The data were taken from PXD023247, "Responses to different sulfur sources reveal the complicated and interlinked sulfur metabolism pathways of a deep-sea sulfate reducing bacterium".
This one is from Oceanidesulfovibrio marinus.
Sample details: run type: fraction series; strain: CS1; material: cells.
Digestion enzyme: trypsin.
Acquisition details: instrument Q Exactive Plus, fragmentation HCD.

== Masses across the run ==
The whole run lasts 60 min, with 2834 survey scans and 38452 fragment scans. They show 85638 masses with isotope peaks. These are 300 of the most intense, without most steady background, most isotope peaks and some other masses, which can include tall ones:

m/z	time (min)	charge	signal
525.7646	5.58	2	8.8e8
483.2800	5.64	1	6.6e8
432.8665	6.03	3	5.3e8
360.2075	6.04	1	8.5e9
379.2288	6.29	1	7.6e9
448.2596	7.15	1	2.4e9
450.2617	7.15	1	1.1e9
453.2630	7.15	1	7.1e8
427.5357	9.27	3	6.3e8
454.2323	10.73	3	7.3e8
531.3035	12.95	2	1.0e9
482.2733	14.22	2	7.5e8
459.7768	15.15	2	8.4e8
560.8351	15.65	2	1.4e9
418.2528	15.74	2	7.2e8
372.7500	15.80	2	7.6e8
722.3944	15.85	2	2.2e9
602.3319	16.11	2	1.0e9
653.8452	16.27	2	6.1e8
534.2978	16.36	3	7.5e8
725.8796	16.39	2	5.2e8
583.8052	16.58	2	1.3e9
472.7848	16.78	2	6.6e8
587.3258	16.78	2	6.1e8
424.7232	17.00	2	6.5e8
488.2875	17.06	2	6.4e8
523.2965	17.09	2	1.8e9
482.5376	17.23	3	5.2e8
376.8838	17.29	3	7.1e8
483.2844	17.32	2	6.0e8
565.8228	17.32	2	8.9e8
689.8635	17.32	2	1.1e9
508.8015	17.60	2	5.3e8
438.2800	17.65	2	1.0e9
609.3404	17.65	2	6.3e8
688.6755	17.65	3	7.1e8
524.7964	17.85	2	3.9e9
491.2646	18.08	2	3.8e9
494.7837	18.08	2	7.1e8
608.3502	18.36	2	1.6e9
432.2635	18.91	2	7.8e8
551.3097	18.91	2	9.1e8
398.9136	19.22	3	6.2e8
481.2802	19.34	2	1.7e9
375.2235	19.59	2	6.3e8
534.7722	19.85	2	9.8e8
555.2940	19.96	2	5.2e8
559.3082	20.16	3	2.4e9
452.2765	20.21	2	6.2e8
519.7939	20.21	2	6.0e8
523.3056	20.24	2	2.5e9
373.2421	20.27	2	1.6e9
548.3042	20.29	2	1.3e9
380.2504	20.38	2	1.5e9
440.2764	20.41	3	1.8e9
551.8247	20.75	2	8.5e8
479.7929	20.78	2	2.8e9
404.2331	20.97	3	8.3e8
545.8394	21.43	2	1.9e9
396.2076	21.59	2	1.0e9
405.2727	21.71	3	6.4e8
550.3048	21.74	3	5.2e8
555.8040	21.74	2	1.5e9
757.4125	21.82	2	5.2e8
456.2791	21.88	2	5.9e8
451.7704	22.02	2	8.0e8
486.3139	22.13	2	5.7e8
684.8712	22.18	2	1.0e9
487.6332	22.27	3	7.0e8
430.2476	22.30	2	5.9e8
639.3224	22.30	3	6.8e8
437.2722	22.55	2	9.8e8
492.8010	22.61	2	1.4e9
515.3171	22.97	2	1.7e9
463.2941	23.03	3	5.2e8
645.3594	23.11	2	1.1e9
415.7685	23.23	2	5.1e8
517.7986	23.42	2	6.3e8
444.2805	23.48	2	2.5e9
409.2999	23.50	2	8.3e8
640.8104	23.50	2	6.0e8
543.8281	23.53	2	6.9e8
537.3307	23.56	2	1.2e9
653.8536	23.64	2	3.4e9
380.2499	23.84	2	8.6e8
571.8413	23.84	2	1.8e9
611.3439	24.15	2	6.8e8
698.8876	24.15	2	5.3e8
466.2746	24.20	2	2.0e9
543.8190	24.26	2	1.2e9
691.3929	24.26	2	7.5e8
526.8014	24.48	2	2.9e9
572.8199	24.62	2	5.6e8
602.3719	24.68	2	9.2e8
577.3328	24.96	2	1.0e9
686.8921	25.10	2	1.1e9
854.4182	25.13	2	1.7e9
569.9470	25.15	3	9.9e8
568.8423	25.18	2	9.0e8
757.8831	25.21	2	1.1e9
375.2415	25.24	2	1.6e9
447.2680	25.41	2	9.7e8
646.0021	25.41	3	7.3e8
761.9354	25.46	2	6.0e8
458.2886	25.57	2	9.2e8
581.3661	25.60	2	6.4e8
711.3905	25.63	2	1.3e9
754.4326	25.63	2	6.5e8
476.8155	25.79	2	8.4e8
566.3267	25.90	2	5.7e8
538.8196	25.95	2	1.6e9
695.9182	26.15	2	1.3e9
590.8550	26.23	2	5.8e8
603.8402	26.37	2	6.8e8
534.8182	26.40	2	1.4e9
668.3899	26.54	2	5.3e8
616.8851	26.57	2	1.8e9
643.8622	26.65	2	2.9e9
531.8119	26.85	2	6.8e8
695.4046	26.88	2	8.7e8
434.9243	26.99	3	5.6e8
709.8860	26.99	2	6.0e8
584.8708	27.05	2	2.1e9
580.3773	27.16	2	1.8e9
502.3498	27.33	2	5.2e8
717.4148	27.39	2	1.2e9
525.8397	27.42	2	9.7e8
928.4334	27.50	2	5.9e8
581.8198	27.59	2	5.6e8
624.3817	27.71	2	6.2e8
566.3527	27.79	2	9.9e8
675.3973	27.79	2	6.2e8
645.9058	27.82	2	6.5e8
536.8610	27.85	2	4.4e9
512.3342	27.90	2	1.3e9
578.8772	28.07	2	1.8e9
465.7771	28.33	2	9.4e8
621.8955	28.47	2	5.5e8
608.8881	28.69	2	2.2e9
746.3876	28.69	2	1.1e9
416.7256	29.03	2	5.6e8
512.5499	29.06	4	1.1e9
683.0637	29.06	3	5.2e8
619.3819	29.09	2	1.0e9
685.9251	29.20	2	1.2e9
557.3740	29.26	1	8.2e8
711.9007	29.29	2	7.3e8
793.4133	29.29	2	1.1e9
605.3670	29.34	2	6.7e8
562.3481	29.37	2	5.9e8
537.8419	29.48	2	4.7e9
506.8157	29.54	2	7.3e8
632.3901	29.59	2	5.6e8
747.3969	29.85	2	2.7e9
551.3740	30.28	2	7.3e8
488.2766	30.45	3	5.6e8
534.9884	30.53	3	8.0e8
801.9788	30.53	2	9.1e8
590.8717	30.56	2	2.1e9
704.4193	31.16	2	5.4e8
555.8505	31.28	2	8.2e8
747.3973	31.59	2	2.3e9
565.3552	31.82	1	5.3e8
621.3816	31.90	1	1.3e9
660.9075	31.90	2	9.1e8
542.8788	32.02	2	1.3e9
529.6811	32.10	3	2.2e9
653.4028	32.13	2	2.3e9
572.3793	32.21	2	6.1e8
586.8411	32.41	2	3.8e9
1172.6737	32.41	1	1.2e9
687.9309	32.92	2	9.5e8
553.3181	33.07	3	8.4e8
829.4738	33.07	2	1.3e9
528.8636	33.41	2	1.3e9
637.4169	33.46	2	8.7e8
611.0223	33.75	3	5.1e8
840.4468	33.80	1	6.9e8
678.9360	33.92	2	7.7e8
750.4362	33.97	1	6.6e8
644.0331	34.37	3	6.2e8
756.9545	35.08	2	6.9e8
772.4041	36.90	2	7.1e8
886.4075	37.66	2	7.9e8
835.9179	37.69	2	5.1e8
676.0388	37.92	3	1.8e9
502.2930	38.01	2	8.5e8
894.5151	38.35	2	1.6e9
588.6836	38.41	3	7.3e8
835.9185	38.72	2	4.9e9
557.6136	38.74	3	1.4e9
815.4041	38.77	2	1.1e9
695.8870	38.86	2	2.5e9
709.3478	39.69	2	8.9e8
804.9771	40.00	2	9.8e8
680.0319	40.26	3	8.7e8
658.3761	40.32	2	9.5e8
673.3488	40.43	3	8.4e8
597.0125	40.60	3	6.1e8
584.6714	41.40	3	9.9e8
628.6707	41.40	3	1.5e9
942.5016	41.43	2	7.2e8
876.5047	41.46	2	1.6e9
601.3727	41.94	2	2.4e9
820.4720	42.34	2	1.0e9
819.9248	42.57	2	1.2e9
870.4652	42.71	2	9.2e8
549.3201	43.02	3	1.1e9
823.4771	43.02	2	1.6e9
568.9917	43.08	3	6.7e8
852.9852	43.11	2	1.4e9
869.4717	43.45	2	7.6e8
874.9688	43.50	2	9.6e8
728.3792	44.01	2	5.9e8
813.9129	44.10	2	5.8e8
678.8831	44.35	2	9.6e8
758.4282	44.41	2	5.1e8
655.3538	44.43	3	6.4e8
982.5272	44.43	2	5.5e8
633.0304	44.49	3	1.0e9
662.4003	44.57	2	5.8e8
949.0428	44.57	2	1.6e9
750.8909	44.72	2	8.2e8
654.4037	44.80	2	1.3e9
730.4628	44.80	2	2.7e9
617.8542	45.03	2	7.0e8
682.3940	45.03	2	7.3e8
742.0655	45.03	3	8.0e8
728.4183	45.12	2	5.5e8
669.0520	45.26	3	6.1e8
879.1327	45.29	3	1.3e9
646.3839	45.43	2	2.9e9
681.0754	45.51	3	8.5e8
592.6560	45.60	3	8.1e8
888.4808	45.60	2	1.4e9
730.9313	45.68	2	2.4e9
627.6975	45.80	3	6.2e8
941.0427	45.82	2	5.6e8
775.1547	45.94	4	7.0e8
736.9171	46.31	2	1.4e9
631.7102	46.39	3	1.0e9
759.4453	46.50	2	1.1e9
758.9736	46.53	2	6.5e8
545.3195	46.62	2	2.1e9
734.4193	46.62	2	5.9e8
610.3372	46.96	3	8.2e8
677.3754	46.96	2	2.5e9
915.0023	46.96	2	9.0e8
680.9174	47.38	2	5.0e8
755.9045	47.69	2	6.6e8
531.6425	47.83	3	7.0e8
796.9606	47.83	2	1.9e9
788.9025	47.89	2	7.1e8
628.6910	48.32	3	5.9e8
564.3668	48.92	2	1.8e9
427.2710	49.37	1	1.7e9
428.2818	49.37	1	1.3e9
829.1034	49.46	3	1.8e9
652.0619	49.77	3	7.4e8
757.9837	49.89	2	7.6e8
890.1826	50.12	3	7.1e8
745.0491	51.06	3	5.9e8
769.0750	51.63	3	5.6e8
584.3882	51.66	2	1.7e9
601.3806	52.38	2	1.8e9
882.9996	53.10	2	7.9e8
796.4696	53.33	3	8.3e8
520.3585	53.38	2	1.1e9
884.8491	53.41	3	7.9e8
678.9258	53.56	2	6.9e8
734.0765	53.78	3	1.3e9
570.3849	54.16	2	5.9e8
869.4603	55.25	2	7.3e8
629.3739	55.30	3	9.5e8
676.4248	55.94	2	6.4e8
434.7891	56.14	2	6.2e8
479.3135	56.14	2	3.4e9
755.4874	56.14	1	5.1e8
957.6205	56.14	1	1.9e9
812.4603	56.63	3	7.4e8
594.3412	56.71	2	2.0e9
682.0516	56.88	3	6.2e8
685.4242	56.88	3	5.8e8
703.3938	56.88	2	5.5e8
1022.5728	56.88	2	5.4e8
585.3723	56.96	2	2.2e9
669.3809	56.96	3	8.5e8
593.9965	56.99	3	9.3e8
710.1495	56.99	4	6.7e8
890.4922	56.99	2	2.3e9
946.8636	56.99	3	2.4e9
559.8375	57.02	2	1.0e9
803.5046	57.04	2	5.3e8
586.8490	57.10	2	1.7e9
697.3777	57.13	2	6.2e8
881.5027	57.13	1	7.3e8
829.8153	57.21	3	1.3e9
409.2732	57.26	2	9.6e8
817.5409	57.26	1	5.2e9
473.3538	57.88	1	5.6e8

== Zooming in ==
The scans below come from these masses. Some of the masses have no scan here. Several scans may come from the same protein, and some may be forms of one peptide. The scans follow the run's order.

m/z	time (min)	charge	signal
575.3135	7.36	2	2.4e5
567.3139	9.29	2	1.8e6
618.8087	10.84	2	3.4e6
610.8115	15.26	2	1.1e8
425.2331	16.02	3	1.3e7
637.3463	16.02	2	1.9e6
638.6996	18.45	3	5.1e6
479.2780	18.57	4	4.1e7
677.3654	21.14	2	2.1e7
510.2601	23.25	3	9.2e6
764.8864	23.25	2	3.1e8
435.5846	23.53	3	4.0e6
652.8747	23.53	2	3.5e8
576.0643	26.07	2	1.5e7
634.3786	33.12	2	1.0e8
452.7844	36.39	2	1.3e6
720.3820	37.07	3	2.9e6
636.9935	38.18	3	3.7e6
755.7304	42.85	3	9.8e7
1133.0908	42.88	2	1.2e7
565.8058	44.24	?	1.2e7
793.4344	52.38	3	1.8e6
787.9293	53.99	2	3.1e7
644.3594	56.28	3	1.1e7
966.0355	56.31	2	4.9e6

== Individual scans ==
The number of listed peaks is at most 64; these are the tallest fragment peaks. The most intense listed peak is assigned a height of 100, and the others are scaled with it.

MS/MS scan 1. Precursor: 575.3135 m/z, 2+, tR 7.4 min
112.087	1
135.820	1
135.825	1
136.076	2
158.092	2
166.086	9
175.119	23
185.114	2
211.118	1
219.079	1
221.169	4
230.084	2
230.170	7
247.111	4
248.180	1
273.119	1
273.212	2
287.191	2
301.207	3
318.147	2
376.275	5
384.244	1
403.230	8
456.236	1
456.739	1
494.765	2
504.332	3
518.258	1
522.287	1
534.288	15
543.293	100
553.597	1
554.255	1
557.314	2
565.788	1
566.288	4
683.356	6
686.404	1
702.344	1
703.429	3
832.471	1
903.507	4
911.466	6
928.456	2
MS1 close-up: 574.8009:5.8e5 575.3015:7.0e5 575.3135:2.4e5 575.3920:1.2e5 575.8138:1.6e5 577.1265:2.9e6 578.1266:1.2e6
Fragment matches:
376.275  y1 +K(+229.16)
504.332  y2 +Q
703.429  y4 +QA
832.471  y5 +E
903.507  y6 +A
247.111  b2 +VM(+15.99)
318.147  b3 +A
686.404  y4-NH3
230.170  cleaved tag
Proposed peptide: VM(+15.99)AEQAQK(+229.16)
Confidence in the match: 0.80

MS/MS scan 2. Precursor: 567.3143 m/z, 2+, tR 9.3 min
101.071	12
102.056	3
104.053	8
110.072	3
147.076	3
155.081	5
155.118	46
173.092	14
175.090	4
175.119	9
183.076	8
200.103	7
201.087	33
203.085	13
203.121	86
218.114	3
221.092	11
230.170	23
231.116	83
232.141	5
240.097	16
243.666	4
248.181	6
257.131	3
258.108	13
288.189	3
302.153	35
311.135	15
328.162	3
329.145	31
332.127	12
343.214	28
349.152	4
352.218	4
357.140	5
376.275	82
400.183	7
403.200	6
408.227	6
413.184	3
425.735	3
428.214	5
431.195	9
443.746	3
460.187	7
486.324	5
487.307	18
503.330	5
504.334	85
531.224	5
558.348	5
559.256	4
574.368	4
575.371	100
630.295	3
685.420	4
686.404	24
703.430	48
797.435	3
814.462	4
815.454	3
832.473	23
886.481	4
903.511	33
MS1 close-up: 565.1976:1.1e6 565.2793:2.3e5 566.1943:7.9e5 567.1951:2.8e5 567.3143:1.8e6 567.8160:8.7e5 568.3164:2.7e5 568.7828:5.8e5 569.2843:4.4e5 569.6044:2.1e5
Fragment matches:
376.275  y1 +K(+229.16)
504.334  y2 +Q
575.371  y3 +A
703.430  y4 +Q
352.218  y4 2+
832.473  y5 +E
903.511  y6 +A
231.116  b2 +VM
302.153  b3 +A
431.195  b4 +E
559.256  b5 +Q
630.295  b6 +A
486.324  y2-H2O
487.307  y2-NH3
558.348  y3-NH3
685.420  y4-H2O
686.404  y4-NH3
814.462  y5-H2O
815.454  y5-NH3
408.227  y5-NH3 2+
886.481  y6-NH3
443.746  y6-NH3 2+
413.184  b4-H2O
203.121  a2
403.200  a4
173.092  internal-AE-CO
175.090  internal-MA-CO
183.076  internal-AE-H2O
200.103  internal-QA
201.087  internal-AE
203.085  internal-MA
240.097  internal-EQ-H2O
258.108  internal-EQ
311.135  internal-AEQ-H2O
328.162  internal-QAQ
329.145  internal-AEQ
332.127  internal-MAE
400.183  internal-AEQA
460.187  internal-MAEQ
101.071  imm Q
102.056  imm E
104.053  imm M
230.170  cleaved tag
Proposed peptide: VMAEQAQK(+229.16)
Confidence in the match: 0.99

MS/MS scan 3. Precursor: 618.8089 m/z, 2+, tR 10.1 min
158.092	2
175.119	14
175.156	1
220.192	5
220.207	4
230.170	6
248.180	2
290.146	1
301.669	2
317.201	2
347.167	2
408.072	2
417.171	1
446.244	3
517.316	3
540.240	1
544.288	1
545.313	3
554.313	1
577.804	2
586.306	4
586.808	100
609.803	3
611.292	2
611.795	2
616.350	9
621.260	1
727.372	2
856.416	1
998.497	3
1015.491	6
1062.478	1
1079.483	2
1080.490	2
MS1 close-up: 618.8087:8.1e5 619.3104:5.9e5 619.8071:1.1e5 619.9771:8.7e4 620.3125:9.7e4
Fragment matches:
175.119  y1 +R
290.146  y2 +D
621.260  y5 +PSM(+15.99)
317.201  b1 +(+229.16)-S
446.244  b2 +E
545.313  b3 +V
616.350  b4 +A
158.092  y1-NH3
727.372  y7-CH4SO
856.416  y8-CH4SO
998.497  b8-CH4SO
517.316  a3
586.808  parent-CH4SO 2+
609.803  parent-H2O 2+
230.170  cleaved tag
Proposed peptide: (+229.16)-SEVAPSM(+15.99)DR
Confidence in the match: 0.99

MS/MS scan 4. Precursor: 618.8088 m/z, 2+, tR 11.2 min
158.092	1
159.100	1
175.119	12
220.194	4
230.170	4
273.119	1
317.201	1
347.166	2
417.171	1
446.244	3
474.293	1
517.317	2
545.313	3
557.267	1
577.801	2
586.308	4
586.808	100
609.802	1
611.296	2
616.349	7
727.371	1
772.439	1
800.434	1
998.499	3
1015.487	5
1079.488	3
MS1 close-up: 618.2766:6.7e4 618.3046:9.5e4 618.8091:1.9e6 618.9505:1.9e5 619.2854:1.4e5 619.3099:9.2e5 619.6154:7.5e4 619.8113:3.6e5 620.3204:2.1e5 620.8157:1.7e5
The same precursor as scan 3. Shared peaks include scan 3's b1, b2, b3, b4 and y1.
Fragment matches:
175.119  y1 +R
317.201  b1 +(+229.16)-S
446.244  b2 +E
545.313  b3 +V
616.349  b4 +A
800.434  b6 +PS
158.092  y1-NH3
273.119  y2-NH3
557.267  y5-CH4SO
727.371  y7-CH4SO
998.499  b8-CH4SO
517.317  a3
772.439  a6
586.808  parent-CH4SO 2+
609.802  parent-H2O 2+
230.170  cleaved tag
Proposed peptide: (+229.16)-SEVAPSM(+15.99)DR
Confidence in the match: 0.99

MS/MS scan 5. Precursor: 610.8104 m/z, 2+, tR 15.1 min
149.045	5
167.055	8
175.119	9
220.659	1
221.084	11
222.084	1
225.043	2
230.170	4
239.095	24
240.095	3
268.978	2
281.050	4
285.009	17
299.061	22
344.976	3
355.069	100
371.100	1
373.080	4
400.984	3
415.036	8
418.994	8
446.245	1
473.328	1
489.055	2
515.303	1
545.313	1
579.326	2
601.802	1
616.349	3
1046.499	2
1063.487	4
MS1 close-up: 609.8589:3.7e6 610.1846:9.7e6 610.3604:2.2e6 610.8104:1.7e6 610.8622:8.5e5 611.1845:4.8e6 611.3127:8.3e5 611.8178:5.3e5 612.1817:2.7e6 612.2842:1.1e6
Against scan 4, the neutral mass is about 16.00 Da lighter. The peaks in common include that scan's b2, b3, b4 and y1.
Fragment matches:
175.119  y1 +R
446.245  b2 +(+229.16)-SE
545.313  b3 +V
616.349  b4 +A
1046.499  b8
601.802  parent-H2O 2+
230.170  cleaved tag
Proposed peptide: (+229.16)-SEVAPSMDR
Confidence in the match: 0.90

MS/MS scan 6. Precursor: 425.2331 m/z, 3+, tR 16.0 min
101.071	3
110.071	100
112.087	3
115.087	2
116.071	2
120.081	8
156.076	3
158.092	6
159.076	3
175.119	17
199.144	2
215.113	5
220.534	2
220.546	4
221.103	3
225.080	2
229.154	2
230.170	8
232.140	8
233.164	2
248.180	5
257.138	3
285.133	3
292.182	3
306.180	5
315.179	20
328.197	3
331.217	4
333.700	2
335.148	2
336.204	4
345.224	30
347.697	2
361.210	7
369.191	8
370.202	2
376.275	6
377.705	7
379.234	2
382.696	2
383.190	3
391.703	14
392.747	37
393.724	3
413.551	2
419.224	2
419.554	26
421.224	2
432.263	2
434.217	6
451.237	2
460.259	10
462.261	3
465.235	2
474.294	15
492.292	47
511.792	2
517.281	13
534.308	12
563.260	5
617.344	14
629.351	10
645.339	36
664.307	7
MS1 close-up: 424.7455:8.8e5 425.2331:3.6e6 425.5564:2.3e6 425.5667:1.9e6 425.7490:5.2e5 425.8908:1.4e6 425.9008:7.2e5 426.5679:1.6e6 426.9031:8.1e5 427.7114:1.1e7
Fragment matches:
175.119  y1 +R
232.140  y2 +G
345.224  y3 +L
492.292  y4 +F
629.351  y5 +H
315.179  y5 2+
331.217  b1 +(+229.16)-T
460.259  b2 +E
517.281  b3 +G
645.339  b4 +Q
391.703  b5 2+ +H
465.235  b6 2+ +F
158.092  y1-NH3
215.113  y2-NH3
328.197  y3-NH3
382.696  b5-H2O 2+
383.190  b5-NH3 2+
432.263  a2
617.344  a4
419.224  parent-H2O 3+
419.554  parent-NH3 3+
257.138  internal-HF-CO
285.133  internal-HF
101.071  imm Q
110.071  imm H
112.087  imm R-NH3
120.081  imm F
230.170  cleaved tag
Proposed peptide: (+229.16)-TEGQHFLGR
Confidence in the match: 0.99

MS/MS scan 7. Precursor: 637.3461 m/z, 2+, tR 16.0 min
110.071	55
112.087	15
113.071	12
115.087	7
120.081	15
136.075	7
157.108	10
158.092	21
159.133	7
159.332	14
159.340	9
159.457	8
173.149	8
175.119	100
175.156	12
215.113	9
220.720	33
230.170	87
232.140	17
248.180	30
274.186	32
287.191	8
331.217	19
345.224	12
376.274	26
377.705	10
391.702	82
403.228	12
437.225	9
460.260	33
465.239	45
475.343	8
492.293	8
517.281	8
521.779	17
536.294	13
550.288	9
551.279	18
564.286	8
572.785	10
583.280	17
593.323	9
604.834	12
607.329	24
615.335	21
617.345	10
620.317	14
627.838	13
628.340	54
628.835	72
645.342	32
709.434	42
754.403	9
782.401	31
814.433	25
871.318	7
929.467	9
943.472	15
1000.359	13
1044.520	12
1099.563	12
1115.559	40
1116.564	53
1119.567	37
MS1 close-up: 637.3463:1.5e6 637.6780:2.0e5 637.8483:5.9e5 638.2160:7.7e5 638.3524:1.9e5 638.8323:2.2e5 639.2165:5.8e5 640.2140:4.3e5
Same neutral mass as scan 6, in a different charge state and at about the same time. Recurring here: that scan's b3, b4, b5 2+, b6 2+, y1, y2, y3 and y4.
Fragment matches:
175.119  y1 +R
232.140  y2 +G
345.224  y3 +L
492.293  y4 +F
814.433  y7 +GQH
943.472  y8 +E
331.217  b1 +(+229.16)-T
460.260  b2 +E
517.281  b3 +G
645.342  b4 +Q
782.401  b5 +H
391.702  b5 2+
929.467  b6 +F
465.239  b6 2+
521.779  b7 2+ +L
1099.563  b8 +G
550.288  b8 2+
157.108  y1-H2O
158.092  y1-NH3
215.113  y2-NH3
617.345  a4
754.403  a5
628.340  parent-H2O 2+
628.835  parent-NH3 2+
110.071  imm H
112.087  imm R-NH3
120.081  imm F
230.170  cleaved tag
Proposed peptide: (+229.16)-TEGQHFLGR
Confidence in the match: 0.99

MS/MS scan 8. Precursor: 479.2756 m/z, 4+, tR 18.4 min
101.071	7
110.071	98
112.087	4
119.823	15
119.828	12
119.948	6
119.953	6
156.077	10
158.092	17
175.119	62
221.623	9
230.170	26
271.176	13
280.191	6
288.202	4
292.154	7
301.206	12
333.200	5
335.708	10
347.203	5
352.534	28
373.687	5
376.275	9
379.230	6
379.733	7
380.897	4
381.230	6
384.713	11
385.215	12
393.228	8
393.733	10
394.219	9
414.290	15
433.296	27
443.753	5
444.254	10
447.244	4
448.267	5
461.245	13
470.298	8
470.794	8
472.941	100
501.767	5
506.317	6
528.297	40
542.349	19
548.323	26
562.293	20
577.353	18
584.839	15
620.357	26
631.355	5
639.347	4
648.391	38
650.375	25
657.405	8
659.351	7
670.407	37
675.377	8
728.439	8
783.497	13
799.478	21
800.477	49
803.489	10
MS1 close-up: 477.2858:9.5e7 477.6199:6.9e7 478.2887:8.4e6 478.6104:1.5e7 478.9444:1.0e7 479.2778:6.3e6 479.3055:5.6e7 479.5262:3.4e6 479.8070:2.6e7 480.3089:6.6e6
Fragment matches:
175.119  y1 +R
347.203  y3 +AT
461.245  y4 +N
562.293  y5 +T
675.377  y6 +I
528.297  b5 2+
352.534  b5 3+
584.839  b6 2+ +I
620.357  b7 2+ +A
158.092  y1-NH3
110.071  imm H
112.087  imm R-NH3
230.170  cleaved tag
Proposed peptide: (+229.16)-HDK(+229.16)TDIAITNATR
Confidence in the match: 0.99

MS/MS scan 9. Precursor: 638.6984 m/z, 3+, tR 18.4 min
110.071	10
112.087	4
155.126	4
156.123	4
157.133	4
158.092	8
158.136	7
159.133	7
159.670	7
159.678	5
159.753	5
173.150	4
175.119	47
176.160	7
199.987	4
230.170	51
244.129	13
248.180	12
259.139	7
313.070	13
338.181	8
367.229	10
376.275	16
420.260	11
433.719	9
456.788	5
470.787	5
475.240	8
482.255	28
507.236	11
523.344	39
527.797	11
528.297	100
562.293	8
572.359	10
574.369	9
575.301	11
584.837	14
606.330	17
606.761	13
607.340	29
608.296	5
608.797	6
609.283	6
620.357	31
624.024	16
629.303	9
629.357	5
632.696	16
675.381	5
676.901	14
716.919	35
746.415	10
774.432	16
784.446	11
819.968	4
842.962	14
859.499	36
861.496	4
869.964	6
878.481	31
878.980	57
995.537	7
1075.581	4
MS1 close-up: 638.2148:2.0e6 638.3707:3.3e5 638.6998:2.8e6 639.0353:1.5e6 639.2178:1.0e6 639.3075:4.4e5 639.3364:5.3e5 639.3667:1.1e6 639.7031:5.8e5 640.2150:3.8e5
The same neutral mass as scan 8, at another charge and at about the same time. The peaks in common include scan 8's b5 2+, b6 2+, b7 2+, y1, y5 and y6.
Fragment matches:
175.119  y1 +R
562.293  y5
675.381  y6 +I
746.415  y7 +A
859.499  y8 +I
1075.581  y10 +TD
716.919  y11 2+ +K(+229.16)
774.432  y12 2+ +D
367.229  b1 +(+229.16)-H
482.255  b2 +D
420.260  b3 2+ +K(+229.16)
470.787  b4 2+ +T
528.297  b5 2+ +D
584.837  b6 2+ +I
620.357  b7 2+ +A
676.901  b8 2+ +I
784.446  b10 2+ +TN
819.968  b11 2+ +A
158.092  y1-NH3
259.139  y2-NH3
632.696  parent-H2O 3+
110.071  imm H
112.087  imm R-NH3
230.170  cleaved tag
Proposed peptide: (+229.16)-HDK(+229.16)TDIAITNATR
Confidence in the match: 0.99

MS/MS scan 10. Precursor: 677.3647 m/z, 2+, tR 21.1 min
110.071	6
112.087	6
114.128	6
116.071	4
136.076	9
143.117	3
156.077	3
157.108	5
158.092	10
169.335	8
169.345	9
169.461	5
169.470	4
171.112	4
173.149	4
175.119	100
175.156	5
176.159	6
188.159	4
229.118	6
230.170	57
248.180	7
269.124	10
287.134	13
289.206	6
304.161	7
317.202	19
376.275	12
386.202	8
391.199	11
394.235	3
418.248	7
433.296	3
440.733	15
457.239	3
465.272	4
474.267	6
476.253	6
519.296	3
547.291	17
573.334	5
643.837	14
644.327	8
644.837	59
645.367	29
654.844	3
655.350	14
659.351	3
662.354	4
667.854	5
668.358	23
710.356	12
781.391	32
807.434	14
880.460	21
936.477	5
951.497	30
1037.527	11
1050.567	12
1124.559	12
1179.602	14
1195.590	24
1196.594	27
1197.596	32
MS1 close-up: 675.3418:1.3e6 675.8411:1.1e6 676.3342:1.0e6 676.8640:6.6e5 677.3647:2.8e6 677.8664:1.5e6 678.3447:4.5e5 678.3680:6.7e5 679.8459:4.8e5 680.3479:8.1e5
Fragment matches:
175.119  y1 +R
304.161  y2 +E
474.267  y4 +AV
573.334  y5 +V
807.434  y7 +YA
936.477  y8 +E
1037.527  y9 +T
317.202  b1 +(+229.16)-S
418.248  b2 +T
547.291  b3 +E
710.356  b4 +Y
781.391  b5 +A
880.460  b6 +V
951.497  b7 +A
1050.567  b8 +V
1179.602  b9 +E
157.108  y1-H2O
158.092  y1-NH3
287.134  y2-NH3
386.202  y3-NH3
457.239  y4-NH3
289.206  a1
519.296  a3
668.358  parent-H2O 2+
143.117  internal-AV-CO
171.112  internal-AV
229.118  internal-VE
112.087  imm R-NH3
136.076  imm Y
230.170  cleaved tag
Proposed peptide: (+229.16)-STEYAVAVER
Confidence in the match: 0.99

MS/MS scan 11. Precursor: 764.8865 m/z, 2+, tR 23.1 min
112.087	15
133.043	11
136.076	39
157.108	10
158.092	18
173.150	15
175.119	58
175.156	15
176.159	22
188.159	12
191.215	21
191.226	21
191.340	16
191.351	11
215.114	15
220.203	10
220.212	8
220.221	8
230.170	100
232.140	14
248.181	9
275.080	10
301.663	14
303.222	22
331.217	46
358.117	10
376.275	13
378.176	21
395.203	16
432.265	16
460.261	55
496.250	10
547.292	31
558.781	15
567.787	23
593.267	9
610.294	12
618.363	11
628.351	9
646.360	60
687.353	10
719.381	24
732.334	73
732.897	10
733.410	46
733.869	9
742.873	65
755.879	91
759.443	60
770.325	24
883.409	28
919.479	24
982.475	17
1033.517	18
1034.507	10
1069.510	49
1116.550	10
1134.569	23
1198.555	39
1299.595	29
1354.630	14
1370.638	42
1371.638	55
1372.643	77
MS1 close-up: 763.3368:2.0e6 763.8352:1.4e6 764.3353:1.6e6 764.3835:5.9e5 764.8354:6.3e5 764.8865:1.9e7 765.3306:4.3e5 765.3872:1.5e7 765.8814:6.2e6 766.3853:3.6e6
Fragment matches:
175.119  y1 +R
232.140  y2 +G
395.203  y3 +Y
496.250  y4 +T
610.294  y5 +N
770.325  y6 +C(+57.02)
883.409  y7 +L
982.475  y8 +V
1069.510  y9 +S
1198.555  y10 +E
331.217  b1 +(+229.16)-T
460.261  b2 +E
547.292  b3 +S
646.360  b4 +V
759.443  b5 +L
919.479  b6 +C(+57.02)
1033.517  b7 +N
1134.569  b8 +T
157.108  y1-H2O
158.092  y1-NH3
215.114  y2-NH3
378.176  y3-NH3
593.267  y5-NH3
628.351  b4-H2O
1116.550  b8-H2O
303.222  a1
432.265  a2
618.363  a4
755.879  parent-H2O 2+
275.080  internal-C(+57.02)N
112.087  imm R-NH3
133.043  imm C(cam)
136.076  imm Y
230.170  cleaved tag
Proposed peptide: (+229.16)-TESVLC(+57.02)NTYGR
Confidence in the match: 0.99

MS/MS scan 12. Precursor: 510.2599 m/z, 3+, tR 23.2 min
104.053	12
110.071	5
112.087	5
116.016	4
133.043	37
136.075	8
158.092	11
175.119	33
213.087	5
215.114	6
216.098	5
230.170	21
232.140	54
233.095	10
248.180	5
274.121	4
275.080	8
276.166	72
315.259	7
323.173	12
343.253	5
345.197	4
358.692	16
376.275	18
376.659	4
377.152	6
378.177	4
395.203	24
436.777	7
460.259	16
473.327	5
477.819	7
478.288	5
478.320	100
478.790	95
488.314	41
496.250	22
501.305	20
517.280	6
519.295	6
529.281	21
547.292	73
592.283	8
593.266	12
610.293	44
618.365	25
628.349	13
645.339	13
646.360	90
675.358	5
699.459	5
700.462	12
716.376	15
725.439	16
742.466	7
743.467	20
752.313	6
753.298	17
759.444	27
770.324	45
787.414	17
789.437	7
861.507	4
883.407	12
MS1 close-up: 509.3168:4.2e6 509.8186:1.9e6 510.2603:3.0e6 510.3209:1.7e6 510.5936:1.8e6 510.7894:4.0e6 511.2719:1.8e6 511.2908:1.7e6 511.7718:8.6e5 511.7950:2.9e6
The same neutral mass as scan 11, at another charge and at about the same time. Recurring here: that scan's b5, y1, y2, y3, y4, y5, y6 and y7.
Fragment matches:
175.119  y1 +R
232.140  y2 +G
395.203  y3 +Y
496.250  y4 +T
610.293  y5 +N
770.324  y6 +C(+57.02)
883.407  y7 +L
460.259  b2 +(+229.16)-TE
547.292  b3 +S
646.360  b4 +V
759.444  b5 +L
158.092  y1-NH3
215.114  y2-NH3
378.177  y3-NH3
592.283  y5-H2O
593.266  y5-NH3
752.313  y6-H2O
753.298  y6-NH3
376.659  y6-H2O 2+
377.152  y6-NH3 2+
529.281  b3-H2O
628.349  b4-H2O
519.295  a3
618.365  a4
216.098  internal-NT
274.121  internal-LC(+57.02)
275.080  internal-C(+57.02)N
112.087  imm R-NH3
133.043  imm C(cam)
136.075  imm Y
230.170  cleaved tag
Proposed peptide: (+229.16)-TESVLC(+57.02)NTYGR
Confidence in the match: 0.99

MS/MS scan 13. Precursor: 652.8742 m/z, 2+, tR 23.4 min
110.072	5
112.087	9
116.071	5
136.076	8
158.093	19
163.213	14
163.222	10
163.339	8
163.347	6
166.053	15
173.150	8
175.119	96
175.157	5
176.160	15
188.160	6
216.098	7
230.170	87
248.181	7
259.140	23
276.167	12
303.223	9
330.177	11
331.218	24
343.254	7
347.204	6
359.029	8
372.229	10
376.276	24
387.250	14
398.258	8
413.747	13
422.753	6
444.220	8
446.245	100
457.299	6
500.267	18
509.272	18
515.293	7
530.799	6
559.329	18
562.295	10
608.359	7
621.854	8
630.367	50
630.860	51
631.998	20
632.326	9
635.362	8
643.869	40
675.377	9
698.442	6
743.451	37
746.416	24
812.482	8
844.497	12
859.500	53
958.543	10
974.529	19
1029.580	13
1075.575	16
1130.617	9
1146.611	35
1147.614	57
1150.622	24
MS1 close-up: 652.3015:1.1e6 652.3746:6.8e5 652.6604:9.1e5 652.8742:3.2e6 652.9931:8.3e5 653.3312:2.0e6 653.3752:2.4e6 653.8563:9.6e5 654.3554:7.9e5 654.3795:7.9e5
Against scan 8, this peptide measures about 609.34 Da lighter. Shared peaks include scan 8's y1, y3, y5 and y6.
Fragment matches:
175.119  y1 +R
276.167  y2 +T
347.204  y3 +A
562.295  y5 +TN
675.377  y6 +I
746.416  y7 +A
859.500  y8 +I
974.529  y9 +D
331.218  b1 +(+229.16)-T
446.245  b2 +D
559.329  b3 +I
630.367  b4 +A
743.451  b5 +I
844.497  b6 +T
958.543  b7 +N
1029.580  b8 +A
1130.617  b9 +T
158.093  y1-NH3
259.140  y2-NH3
330.177  y3-NH3
444.220  y4-NH3
303.223  a1
643.869  parent-H2O 2+
216.098  internal-TN
112.087  imm R-NH3
230.170  cleaved tag
Proposed peptide: (+229.16)-TDIAITNATR
Confidence in the match: 0.99

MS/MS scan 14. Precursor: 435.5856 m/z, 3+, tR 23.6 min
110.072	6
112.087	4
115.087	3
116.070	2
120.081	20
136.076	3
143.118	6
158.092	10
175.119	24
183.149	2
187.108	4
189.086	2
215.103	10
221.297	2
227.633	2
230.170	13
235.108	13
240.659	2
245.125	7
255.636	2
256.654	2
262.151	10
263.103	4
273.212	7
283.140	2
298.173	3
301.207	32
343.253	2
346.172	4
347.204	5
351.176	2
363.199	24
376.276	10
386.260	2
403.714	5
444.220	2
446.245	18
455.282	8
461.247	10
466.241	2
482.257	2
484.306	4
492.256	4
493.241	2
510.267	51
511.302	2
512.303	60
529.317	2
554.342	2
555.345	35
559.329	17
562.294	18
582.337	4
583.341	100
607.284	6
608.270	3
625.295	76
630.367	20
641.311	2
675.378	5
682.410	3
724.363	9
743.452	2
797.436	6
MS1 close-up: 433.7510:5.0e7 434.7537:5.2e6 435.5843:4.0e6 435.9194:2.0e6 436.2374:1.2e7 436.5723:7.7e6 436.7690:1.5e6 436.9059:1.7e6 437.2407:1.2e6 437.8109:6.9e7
The same neutral mass as scan 13, at another charge and at about the same time. Shared peaks include scan 13's b2, b3, b4, b5, y1, y3, y5 and y6.
Fragment matches:
175.119  y1 +R
347.204  y3 +AT
461.247  y4 +N
562.294  y5 +T
675.378  y6 +I
446.245  b2 +(+229.16)-TD
559.329  b3 +I
630.367  b4 +A
743.452  b5 +I
158.092  y1-NH3
444.220  y4-NH3
112.087  imm R-NH3
230.170  cleaved tag
Proposed peptide: (+229.16)-TDIAITNATR
Confidence in the match: 0.99

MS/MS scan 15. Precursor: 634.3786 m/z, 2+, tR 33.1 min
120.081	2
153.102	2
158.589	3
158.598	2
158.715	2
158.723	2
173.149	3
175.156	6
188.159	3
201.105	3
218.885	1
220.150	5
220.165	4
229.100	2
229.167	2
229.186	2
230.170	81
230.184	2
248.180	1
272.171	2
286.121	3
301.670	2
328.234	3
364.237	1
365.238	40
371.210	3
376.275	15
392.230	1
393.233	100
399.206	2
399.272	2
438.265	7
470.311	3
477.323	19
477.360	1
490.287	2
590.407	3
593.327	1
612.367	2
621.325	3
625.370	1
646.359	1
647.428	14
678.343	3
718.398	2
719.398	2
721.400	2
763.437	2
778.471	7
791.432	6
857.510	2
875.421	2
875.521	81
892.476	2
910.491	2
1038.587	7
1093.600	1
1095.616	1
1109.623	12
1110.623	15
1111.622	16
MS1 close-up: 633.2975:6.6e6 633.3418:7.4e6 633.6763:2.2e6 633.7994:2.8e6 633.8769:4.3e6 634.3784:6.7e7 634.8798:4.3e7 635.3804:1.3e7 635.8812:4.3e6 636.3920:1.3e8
Fragment matches:
376.275  y1 +K(+229.16)
477.323  y2 +T
590.407  y3 +I
647.428  y4 +G
778.471  y5 +M
875.521  y6 +P
438.265  y6 2+
393.233  b1 +(+229.16)-Y
490.287  b2 +P
621.325  b3 +M
678.343  b4 +G
791.432  b5 +I
892.476  b6 +T
857.510  y6-H2O
365.238  a1
593.327  a3
763.437  a5
625.370  parent-H2O 2+
201.105  internal-PM-CO
229.100  internal-PM
286.121  internal-PMG
399.206  internal-PMGI
230.170  cleaved tag
Proposed peptide: (+229.16)-YPMGITK(+229.16)
Confidence in the match: 0.99

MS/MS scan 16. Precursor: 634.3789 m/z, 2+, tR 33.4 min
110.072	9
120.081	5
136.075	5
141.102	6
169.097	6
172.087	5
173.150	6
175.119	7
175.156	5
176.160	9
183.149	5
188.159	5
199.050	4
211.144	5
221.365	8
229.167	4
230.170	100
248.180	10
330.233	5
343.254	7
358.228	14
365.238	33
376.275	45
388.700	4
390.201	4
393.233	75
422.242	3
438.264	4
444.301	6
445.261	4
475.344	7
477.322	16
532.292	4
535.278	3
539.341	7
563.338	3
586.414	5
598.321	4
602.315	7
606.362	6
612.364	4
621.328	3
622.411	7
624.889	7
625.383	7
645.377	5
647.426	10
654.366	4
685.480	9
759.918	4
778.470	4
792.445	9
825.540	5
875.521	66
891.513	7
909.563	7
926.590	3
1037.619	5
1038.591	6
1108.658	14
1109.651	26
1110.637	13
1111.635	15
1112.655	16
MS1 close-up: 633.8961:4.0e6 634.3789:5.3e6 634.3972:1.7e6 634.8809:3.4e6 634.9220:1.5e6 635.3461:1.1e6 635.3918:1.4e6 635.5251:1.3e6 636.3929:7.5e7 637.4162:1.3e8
Same precursor as scan 15 and at about the same time. The peaks in common include scan 15's b1, b3, y1, y2, y4, y5, y6 and y6 2+.
Fragment matches:
376.275  y1 +K(+229.16)
477.322  y2 +T
647.426  y4 +GI
778.470  y5 +M
875.521  y6 +P
438.264  y6 2+
393.233  b1 +(+229.16)-Y
621.328  b3 +PM
365.238  a1
136.075  imm Y
230.170  cleaved tag
Proposed peptide: (+229.16)-YPMGITK(+229.16)
Confidence in the match: 0.95

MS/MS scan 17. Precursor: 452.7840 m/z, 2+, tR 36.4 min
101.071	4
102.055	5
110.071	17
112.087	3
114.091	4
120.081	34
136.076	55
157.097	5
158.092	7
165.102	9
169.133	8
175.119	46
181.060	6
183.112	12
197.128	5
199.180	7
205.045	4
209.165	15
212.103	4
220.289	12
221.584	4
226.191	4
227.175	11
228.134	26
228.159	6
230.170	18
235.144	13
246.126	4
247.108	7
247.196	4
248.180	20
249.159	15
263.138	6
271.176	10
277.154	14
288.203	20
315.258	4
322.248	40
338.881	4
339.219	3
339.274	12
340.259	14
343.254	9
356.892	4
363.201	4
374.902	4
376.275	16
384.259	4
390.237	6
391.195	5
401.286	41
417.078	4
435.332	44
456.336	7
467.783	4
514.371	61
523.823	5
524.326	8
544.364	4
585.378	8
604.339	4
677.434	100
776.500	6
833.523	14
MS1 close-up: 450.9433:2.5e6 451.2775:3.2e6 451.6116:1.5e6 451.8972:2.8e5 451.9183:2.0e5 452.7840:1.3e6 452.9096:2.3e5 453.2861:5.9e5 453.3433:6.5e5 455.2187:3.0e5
Fragment matches:
175.119  y1 +R
288.203  y2 +L
401.286  y3 +I
514.371  y4 +L
677.434  y5 +Y
339.219  y5 2+
776.500  y6 +V
833.523  y7 +G
228.134  b3 +AGV
391.195  b4 +Y
158.092  y1-NH3
271.176  y2-NH3
384.259  y3-NH3
101.071  a2
363.201  a4
157.097  internal-GV
199.180  internal-LI-CO
227.175  internal-LI
235.144  internal-VY-CO
249.159  internal-YL-CO
263.138  internal-VY
277.154  internal-YL
340.259  internal-LIL
390.237  internal-YLI
112.087  imm R-NH3
136.076  imm Y
Proposed peptide: AGVYLILR
Confidence in the match: 0.90
Other possibilities: AGVYLLIR, 0.10

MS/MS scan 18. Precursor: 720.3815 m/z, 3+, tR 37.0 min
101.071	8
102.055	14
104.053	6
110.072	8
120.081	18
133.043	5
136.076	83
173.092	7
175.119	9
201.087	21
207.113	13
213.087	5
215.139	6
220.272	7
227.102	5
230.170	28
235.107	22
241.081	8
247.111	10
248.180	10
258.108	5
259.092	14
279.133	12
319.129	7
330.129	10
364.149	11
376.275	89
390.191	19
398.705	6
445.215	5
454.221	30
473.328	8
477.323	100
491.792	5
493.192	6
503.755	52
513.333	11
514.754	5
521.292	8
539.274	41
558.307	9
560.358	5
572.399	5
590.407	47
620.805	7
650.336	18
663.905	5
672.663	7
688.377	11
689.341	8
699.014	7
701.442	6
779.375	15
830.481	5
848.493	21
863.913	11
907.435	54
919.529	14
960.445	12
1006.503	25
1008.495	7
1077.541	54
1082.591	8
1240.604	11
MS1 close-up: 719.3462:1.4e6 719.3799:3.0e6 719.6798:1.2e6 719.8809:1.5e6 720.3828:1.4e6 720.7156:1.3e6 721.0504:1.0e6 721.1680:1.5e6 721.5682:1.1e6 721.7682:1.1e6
Fragment matches:
376.275  y1 +K(+229.16)
477.323  y2 +T
590.407  y3 +L
848.493  y5 +EE
919.529  y6 +A
1082.591  y7 +Y
521.292  b2 +(+229.16)-YQ
650.336  b3 +E
779.375  b4 +E
907.435  b5 +Q
1006.503  b6 +V
1077.541  b7 +A
1240.604  b8 +Y
572.399  y3-H2O
701.442  y4-H2O
830.481  y5-H2O
173.092  internal-AE-CO
201.087  internal-AE
207.113  internal-AY-CO
215.139  internal-LT
235.107  internal-AY
241.081  internal-EE-H2O
258.108  internal-QE
259.092  internal-EE
330.129  internal-AEE
364.149  internal-YAE
493.192  internal-YAEE
101.071  imm Q
102.055  imm E
136.076  imm Y
230.170  cleaved tag
Proposed peptide: (+229.16)-YQEEQVAYAEELTK(+229.16)
Confidence in the match: 0.99

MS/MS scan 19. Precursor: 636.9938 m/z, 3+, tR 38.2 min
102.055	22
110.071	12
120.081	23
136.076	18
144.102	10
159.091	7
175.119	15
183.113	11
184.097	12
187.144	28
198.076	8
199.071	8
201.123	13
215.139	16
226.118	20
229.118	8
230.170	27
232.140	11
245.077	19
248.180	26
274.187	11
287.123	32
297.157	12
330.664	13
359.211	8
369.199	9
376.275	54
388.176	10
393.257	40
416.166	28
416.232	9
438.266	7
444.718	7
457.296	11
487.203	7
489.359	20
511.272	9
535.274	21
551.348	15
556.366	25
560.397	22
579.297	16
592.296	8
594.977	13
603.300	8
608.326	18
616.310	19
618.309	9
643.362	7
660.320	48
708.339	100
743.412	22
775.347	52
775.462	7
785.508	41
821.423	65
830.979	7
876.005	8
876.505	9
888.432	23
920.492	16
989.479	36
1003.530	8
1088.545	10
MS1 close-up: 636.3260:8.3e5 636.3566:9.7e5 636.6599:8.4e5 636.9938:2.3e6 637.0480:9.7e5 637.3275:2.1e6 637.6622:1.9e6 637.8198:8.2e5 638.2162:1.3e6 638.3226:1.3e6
Fragment matches:
175.119  y1 +R
232.140  y2 +G
369.199  y3 +H
603.300  y5 +SF
660.320  y6 +G
330.664  y6 2+
775.347  y7 +D
388.176  y7 2+
888.432  y8 +L
444.718  y8 2+
989.479  y9 +T
1088.545  y10 +V
416.232  b2 +(+229.16)-DA
579.297  b3 +Y
708.339  b4 +E
821.423  b5 +I
920.492  b6 +V
1003.530  b7-H2O
183.113  internal-VT-H2O
187.144  internal-TL-CO
201.123  internal-VT
215.139  internal-TL
229.118  internal-LD
102.055  imm E
110.071  imm H
120.081  imm F
136.076  imm Y
230.170  cleaved tag
Proposed peptide: (+229.16)-DAYEIVTLDGSFHGR
Confidence in the match: 0.99

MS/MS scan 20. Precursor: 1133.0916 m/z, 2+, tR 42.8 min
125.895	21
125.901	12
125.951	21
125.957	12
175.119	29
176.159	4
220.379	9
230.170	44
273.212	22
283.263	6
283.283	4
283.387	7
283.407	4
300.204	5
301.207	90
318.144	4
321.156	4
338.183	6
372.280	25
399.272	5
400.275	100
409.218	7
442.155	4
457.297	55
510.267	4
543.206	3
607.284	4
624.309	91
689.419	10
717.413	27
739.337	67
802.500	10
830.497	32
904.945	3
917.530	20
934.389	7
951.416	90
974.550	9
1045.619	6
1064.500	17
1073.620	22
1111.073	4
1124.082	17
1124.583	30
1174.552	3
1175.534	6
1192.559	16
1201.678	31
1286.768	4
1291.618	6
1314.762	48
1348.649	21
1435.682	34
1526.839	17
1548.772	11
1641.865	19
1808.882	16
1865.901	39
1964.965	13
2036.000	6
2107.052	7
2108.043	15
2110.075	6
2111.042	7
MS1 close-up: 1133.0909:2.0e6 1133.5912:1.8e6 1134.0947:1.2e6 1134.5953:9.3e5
Fragment matches:
175.119  y1 +R
338.183  y2 +Y
409.218  y3 +A
510.267  y4 +T
624.309  y5 +N
739.337  y6 +D
951.416  y8 +PD
1064.500  y9 +I
1192.559  y10 +Q
1291.618  y11 +V
1348.649  y12 +G
1435.682  y13 +S
1548.772  y14 +L
1808.882  y16 +PY
904.945  y16 2+
1865.901  y17 +G
1964.965  y18 +V
301.207  b1 +(+229.16)-A
400.275  b2 +V
457.297  b3 +G
717.413  b5 +PY
830.497  b6 +L
917.530  b7 +S
974.550  b8 +G
1073.620  b9 +V
1201.678  b10 +Q
1314.762  b11 +I
1526.839  b13 +PD
1641.865  b14 +D
321.156  y2-NH3
607.284  y5-NH3
934.389  y8-NH3
1174.552  y10-H2O
1175.534  y10-NH3
273.212  a1
372.280  a2
689.419  a5
802.500  a6
1045.619  a9
1286.768  a11
1124.082  parent-H2O 2+
1124.583  parent-NH3 2+
318.144  internal-GPY
442.155  internal-PDDN
543.206  internal-PDDNT
230.170  cleaved tag
Proposed peptide: (+229.16)-AVGPYLSGVQIPDDNTAYR
Confidence in the match: 0.99

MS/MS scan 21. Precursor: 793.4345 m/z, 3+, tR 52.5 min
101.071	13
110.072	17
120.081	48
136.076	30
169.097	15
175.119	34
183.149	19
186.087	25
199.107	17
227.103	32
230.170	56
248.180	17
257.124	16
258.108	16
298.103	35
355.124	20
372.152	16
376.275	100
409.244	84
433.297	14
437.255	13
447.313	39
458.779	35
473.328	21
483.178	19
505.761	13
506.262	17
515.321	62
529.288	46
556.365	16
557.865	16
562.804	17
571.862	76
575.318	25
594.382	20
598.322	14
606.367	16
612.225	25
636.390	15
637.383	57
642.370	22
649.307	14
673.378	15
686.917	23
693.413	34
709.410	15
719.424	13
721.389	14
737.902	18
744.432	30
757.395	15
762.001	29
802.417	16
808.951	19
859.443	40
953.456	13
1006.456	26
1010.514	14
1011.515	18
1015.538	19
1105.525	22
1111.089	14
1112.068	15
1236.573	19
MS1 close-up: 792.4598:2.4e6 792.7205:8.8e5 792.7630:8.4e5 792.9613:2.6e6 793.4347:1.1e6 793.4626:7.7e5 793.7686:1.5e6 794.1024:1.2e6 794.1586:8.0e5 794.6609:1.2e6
Fragment matches:
175.119  y1 +R
649.307  y6
1006.456  y9 +DEI
1105.525  y10 +V
1236.573  y11 +M
409.244  b3 2+ +(+229.16)-DK(+229.16)D
458.779  b4 2+ +V
515.321  b5 2+ +L
571.862  b6 2+ +L
637.383  b7 2+ +M
686.917  b8 2+ +V
744.432  b9 2+ +D
808.951  b10 2+ +E
101.071  imm Q
230.170  cleaved tag
Proposed peptide: (+229.16)-DK(+229.16)DVLLMVDEIQTGMGR
Confidence in the match: 0.99

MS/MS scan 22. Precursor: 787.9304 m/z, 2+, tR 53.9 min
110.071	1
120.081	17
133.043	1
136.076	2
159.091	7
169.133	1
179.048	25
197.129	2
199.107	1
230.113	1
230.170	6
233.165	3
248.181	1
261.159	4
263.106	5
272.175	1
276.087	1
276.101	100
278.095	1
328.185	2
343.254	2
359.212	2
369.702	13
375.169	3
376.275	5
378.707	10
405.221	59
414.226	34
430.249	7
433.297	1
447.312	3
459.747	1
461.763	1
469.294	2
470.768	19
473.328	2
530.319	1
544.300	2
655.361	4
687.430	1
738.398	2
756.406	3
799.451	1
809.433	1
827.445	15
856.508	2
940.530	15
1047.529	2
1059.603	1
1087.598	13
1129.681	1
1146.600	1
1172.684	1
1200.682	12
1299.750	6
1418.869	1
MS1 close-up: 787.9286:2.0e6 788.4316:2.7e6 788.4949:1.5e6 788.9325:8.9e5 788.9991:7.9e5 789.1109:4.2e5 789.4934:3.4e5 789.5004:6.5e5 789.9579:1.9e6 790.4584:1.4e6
Fragment matches:
179.048  y1 +C(+57.02)
276.101  y2 +P
375.169  y3 +V
359.212  b1 +(+229.16)-E
430.249  b2 +A
655.361  b4 +PQ
756.406  b5 +T
827.445  b6 +A
940.530  b7 +L
1087.598  b8 +F
1200.682  b9 +L
1299.750  b10 +V
738.398  b5-H2O
809.433  b6-H2O
799.451  a6
1059.603  a8
1172.684  a9
169.133  internal-VP-CO
197.129  internal-VP
230.113  internal-QT
233.165  internal-LF-CO
261.159  internal-LF
120.081  imm F
133.043  imm C(cam)
230.170  cleaved tag
Proposed peptide: (+229.16)-EAPQTALFLVPC(+57.02)
Confidence in the match: 0.99

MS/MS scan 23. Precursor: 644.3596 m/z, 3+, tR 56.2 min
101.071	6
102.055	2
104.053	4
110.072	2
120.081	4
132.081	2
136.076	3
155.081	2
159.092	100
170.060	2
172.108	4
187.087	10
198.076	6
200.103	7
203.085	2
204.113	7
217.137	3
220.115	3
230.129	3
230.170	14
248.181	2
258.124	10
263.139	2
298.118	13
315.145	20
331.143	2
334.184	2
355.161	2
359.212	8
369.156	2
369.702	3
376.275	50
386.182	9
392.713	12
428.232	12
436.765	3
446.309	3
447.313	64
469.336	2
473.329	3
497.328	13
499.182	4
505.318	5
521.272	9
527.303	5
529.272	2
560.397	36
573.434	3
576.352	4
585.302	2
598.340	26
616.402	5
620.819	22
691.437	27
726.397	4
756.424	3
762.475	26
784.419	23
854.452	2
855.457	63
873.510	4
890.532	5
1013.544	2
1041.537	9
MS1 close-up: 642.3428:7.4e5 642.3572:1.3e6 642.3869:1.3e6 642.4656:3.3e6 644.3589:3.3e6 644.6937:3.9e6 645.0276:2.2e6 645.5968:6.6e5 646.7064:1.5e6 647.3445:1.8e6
Fragment matches:
376.275  y1 +K(+229.16)
447.313  y2 +A
560.397  y3 +L
691.437  y4 +M
762.475  y5 +A
890.532  y6 +Q
359.212  b1 +(+229.16)-E
527.303  b3 +PA
598.340  b4 +A
784.419  b5 +W
855.457  b6 +A
1041.537  b7 +W
873.510  y6-NH3
756.424  a5
1013.544  a7
172.108  internal-QA-CO
200.103  internal-QA
203.085  internal-AM
230.129  internal-AW-CO
258.124  internal-AW
315.145  internal-WQ
331.143  internal-QAM
386.182  internal-AWQ
101.071  imm Q
102.055  imm E
104.053  imm M
159.092  imm W
230.170  cleaved tag
Proposed peptide: (+229.16)-EPAAWAWQAMLAK(+229.16)
Confidence in the match: 0.99

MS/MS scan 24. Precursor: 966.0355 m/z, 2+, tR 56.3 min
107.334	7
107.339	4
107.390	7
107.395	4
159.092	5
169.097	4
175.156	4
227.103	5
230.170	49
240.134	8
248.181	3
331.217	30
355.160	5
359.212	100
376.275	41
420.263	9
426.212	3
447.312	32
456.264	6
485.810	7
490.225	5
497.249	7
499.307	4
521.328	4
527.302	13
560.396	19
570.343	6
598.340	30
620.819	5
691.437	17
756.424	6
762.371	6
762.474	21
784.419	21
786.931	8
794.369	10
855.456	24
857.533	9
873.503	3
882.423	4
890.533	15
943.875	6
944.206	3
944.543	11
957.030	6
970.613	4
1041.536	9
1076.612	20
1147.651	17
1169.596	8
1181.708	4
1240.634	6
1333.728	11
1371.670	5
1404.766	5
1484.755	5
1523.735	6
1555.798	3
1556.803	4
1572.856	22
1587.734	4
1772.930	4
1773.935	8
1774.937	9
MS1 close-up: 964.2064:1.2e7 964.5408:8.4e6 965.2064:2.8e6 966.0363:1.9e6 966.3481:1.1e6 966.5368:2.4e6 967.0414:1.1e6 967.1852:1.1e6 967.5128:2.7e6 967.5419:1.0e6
The same neutral mass as scan 23, at another charge and at about the same time. Shared peaks include scan 23's b6, b7, y1, y2, y3, y4, y5 and y6.
Fragment matches:
376.275  y1 +K(+229.16)
447.312  y2 +A
560.396  y3 +L
691.437  y4 +M
762.474  y5 +A
890.533  y6 +Q
1076.612  y7 +W
1147.651  y8 +A
1333.728  y9 +W
1404.766  y10 +A
1572.856  y12 +PA
786.931  y12 2+
359.212  b1 +(+229.16)-E
456.264  b2 +P
527.302  b3 +A
598.340  b4 +A
784.419  b5 +W
855.456  b6 +A
1041.536  b7 +W
1169.596  b8 +Q
1240.634  b9 +A
1371.670  b10 +M
1484.755  b11 +L
1555.798  b12 +A
873.503  y6-NH3
331.217  a1
499.307  a3
570.343  a4
756.424  a5
957.030  parent-H2O 2+
169.097  internal-PA
240.134  internal-PAA
426.212  internal-PAAW
497.249  internal-PAAWA
159.092  imm W
230.170  cleaved tag
1556.803  b12 13C
Proposed peptide: (+229.16)-EPAAWAWQAMLAK(+229.16)
Confidence in the match: 0.99

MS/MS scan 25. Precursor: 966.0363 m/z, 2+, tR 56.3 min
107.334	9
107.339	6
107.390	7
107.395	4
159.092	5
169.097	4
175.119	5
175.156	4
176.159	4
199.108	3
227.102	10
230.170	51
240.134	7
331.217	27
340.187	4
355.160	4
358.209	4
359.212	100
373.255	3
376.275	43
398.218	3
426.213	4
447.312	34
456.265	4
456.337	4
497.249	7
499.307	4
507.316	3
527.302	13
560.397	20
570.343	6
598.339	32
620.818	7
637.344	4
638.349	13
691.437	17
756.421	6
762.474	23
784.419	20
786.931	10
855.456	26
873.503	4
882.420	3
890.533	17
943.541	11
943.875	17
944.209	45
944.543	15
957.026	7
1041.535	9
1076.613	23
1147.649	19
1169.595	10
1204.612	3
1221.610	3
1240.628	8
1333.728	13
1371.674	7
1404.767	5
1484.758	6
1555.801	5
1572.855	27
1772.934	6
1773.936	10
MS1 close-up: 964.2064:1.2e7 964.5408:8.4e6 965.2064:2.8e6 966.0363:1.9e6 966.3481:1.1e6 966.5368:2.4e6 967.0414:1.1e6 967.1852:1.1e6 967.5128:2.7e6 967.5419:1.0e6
The same neutral mass as scan 23, in a different charge state and at about the same time. Recurring here: that scan's b6, b7, y1, y2, y3, y4, y5 and y6.
Fragment matches:
376.275  y1 +K(+229.16)
447.312  y2 +A
560.397  y3 +L
691.437  y4 +M
762.474  y5 +A
890.533  y6 +Q
1076.613  y7 +W
1147.649  y8 +A
1333.728  y9 +W
1404.767  y10 +A
1572.855  y12 +PA
786.931  y12 2+
359.212  b1 +(+229.16)-E
456.265  b2 +P
527.302  b3 +A
598.339  b4 +A
784.419  b5 +W
855.456  b6 +A
1041.535  b7 +W
1169.595  b8 +Q
1240.628  b9 +A
1371.674  b10 +M
1484.758  b11 +L
1555.801  b12 +A
873.503  y6-NH3
331.217  a1
499.307  a3
570.343  a4
756.421  a5
957.026  parent-H2O 2+
169.097  internal-PA
240.134  internal-PAA
426.213  internal-PAAW
497.249  internal-PAAWA
159.092  imm W
230.170  cleaved tag
Proposed peptide: (+229.16)-EPAAWAWQAMLAK(+229.16)
Confidence in the match: 0.99

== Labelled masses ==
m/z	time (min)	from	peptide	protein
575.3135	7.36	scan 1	VM(+15.99)AEQAQK(+229.16) (uncertain)	argD, if the peptide is right
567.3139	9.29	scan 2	VMAEQAQK(+229.16)	argD
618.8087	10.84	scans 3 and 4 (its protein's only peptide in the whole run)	(+229.16)-SEVAPSM(+15.99)DR	Uncharacterized protein (A0A6P1ZNF6) (rests on one peptide)
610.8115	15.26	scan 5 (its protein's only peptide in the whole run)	(+229.16)-SEVAPSMDR	Uncharacterized protein (A0A6P1ZNF6) (rests on one peptide)
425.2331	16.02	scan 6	(+229.16)-TEGQHFLGR	argD
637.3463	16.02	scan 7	(+229.16)-TEGQHFLGR	argD
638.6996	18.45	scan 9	(+229.16)-HDK(+229.16)TDIAITNATR	NADH-quinone oxidoreductase subunit L (A0ABX6NB69)
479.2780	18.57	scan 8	(+229.16)-HDK(+229.16)TDIAITNATR	NADH-quinone oxidoreductase subunit L (A0ABX6NB69)
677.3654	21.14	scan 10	(+229.16)-STEYAVAVER	argD
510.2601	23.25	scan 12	(+229.16)-TESVLC(+57.02)NTYGR	argD
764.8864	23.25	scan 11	(+229.16)-TESVLC(+57.02)NTYGR	argD
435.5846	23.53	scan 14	(+229.16)-TDIAITNATR	NADH-quinone oxidoreductase subunit L (A0ABX6NB69)
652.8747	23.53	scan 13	(+229.16)-TDIAITNATR	NADH-quinone oxidoreductase subunit L (A0ABX6NB69)
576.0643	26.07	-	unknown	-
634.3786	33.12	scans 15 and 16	(+229.16)-YPMGITK(+229.16)	argD
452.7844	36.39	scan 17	AGVYLILR	NADH-quinone oxidoreductase subunit L (A0ABX6NB69)
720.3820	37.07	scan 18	(+229.16)-YQEEQVAYAEELTK(+229.16)	argD
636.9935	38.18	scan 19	(+229.16)-DAYEIVTLDGSFHGR	argD
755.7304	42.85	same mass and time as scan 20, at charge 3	(+229.16)-AVGPYLSGVQIPDDNTAYR	NADH-quinone oxidoreductase subunit L (A0ABX6NB69)
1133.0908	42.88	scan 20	(+229.16)-AVGPYLSGVQIPDDNTAYR	NADH-quinone oxidoreductase subunit L (A0ABX6NB69)
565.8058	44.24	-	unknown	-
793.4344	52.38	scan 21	(+229.16)-DK(+229.16)DVLLMVDEIQTGMGR	argD
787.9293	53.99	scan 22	(+229.16)-EAPQTALFLVPC(+57.02)	NADH-quinone oxidoreductase subunit L (A0ABX6NB69)
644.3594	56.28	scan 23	(+229.16)-EPAAWAWQAMLAK(+229.16)	argD
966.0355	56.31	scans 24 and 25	(+229.16)-EPAAWAWQAMLAK(+229.16)	argD

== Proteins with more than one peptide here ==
- Scans 2, 6, 7, 10, 11, 12, 15, 16, 18, 19, 21, 23, 24 and 25: 9 peptides of Acetylornithine aminotransferase (argD, A0A6P1ZEB4). These scans cover residues 12-29, 65-72, 81-94, 129-143, 204-213, 217-233, 312-320 and 348-360 of its 398 residues. Scan 1 may belong here too.
- Scans 8, 9, 13, 14, 17, 20 and 22: 5 peptides of NADH-quinone oxidoreductase subunit L (E8L03_00070, A0ABX6NB69). These scans cover residues 204-216, 250-261, 303-310 and 581-599 of its 644 residues.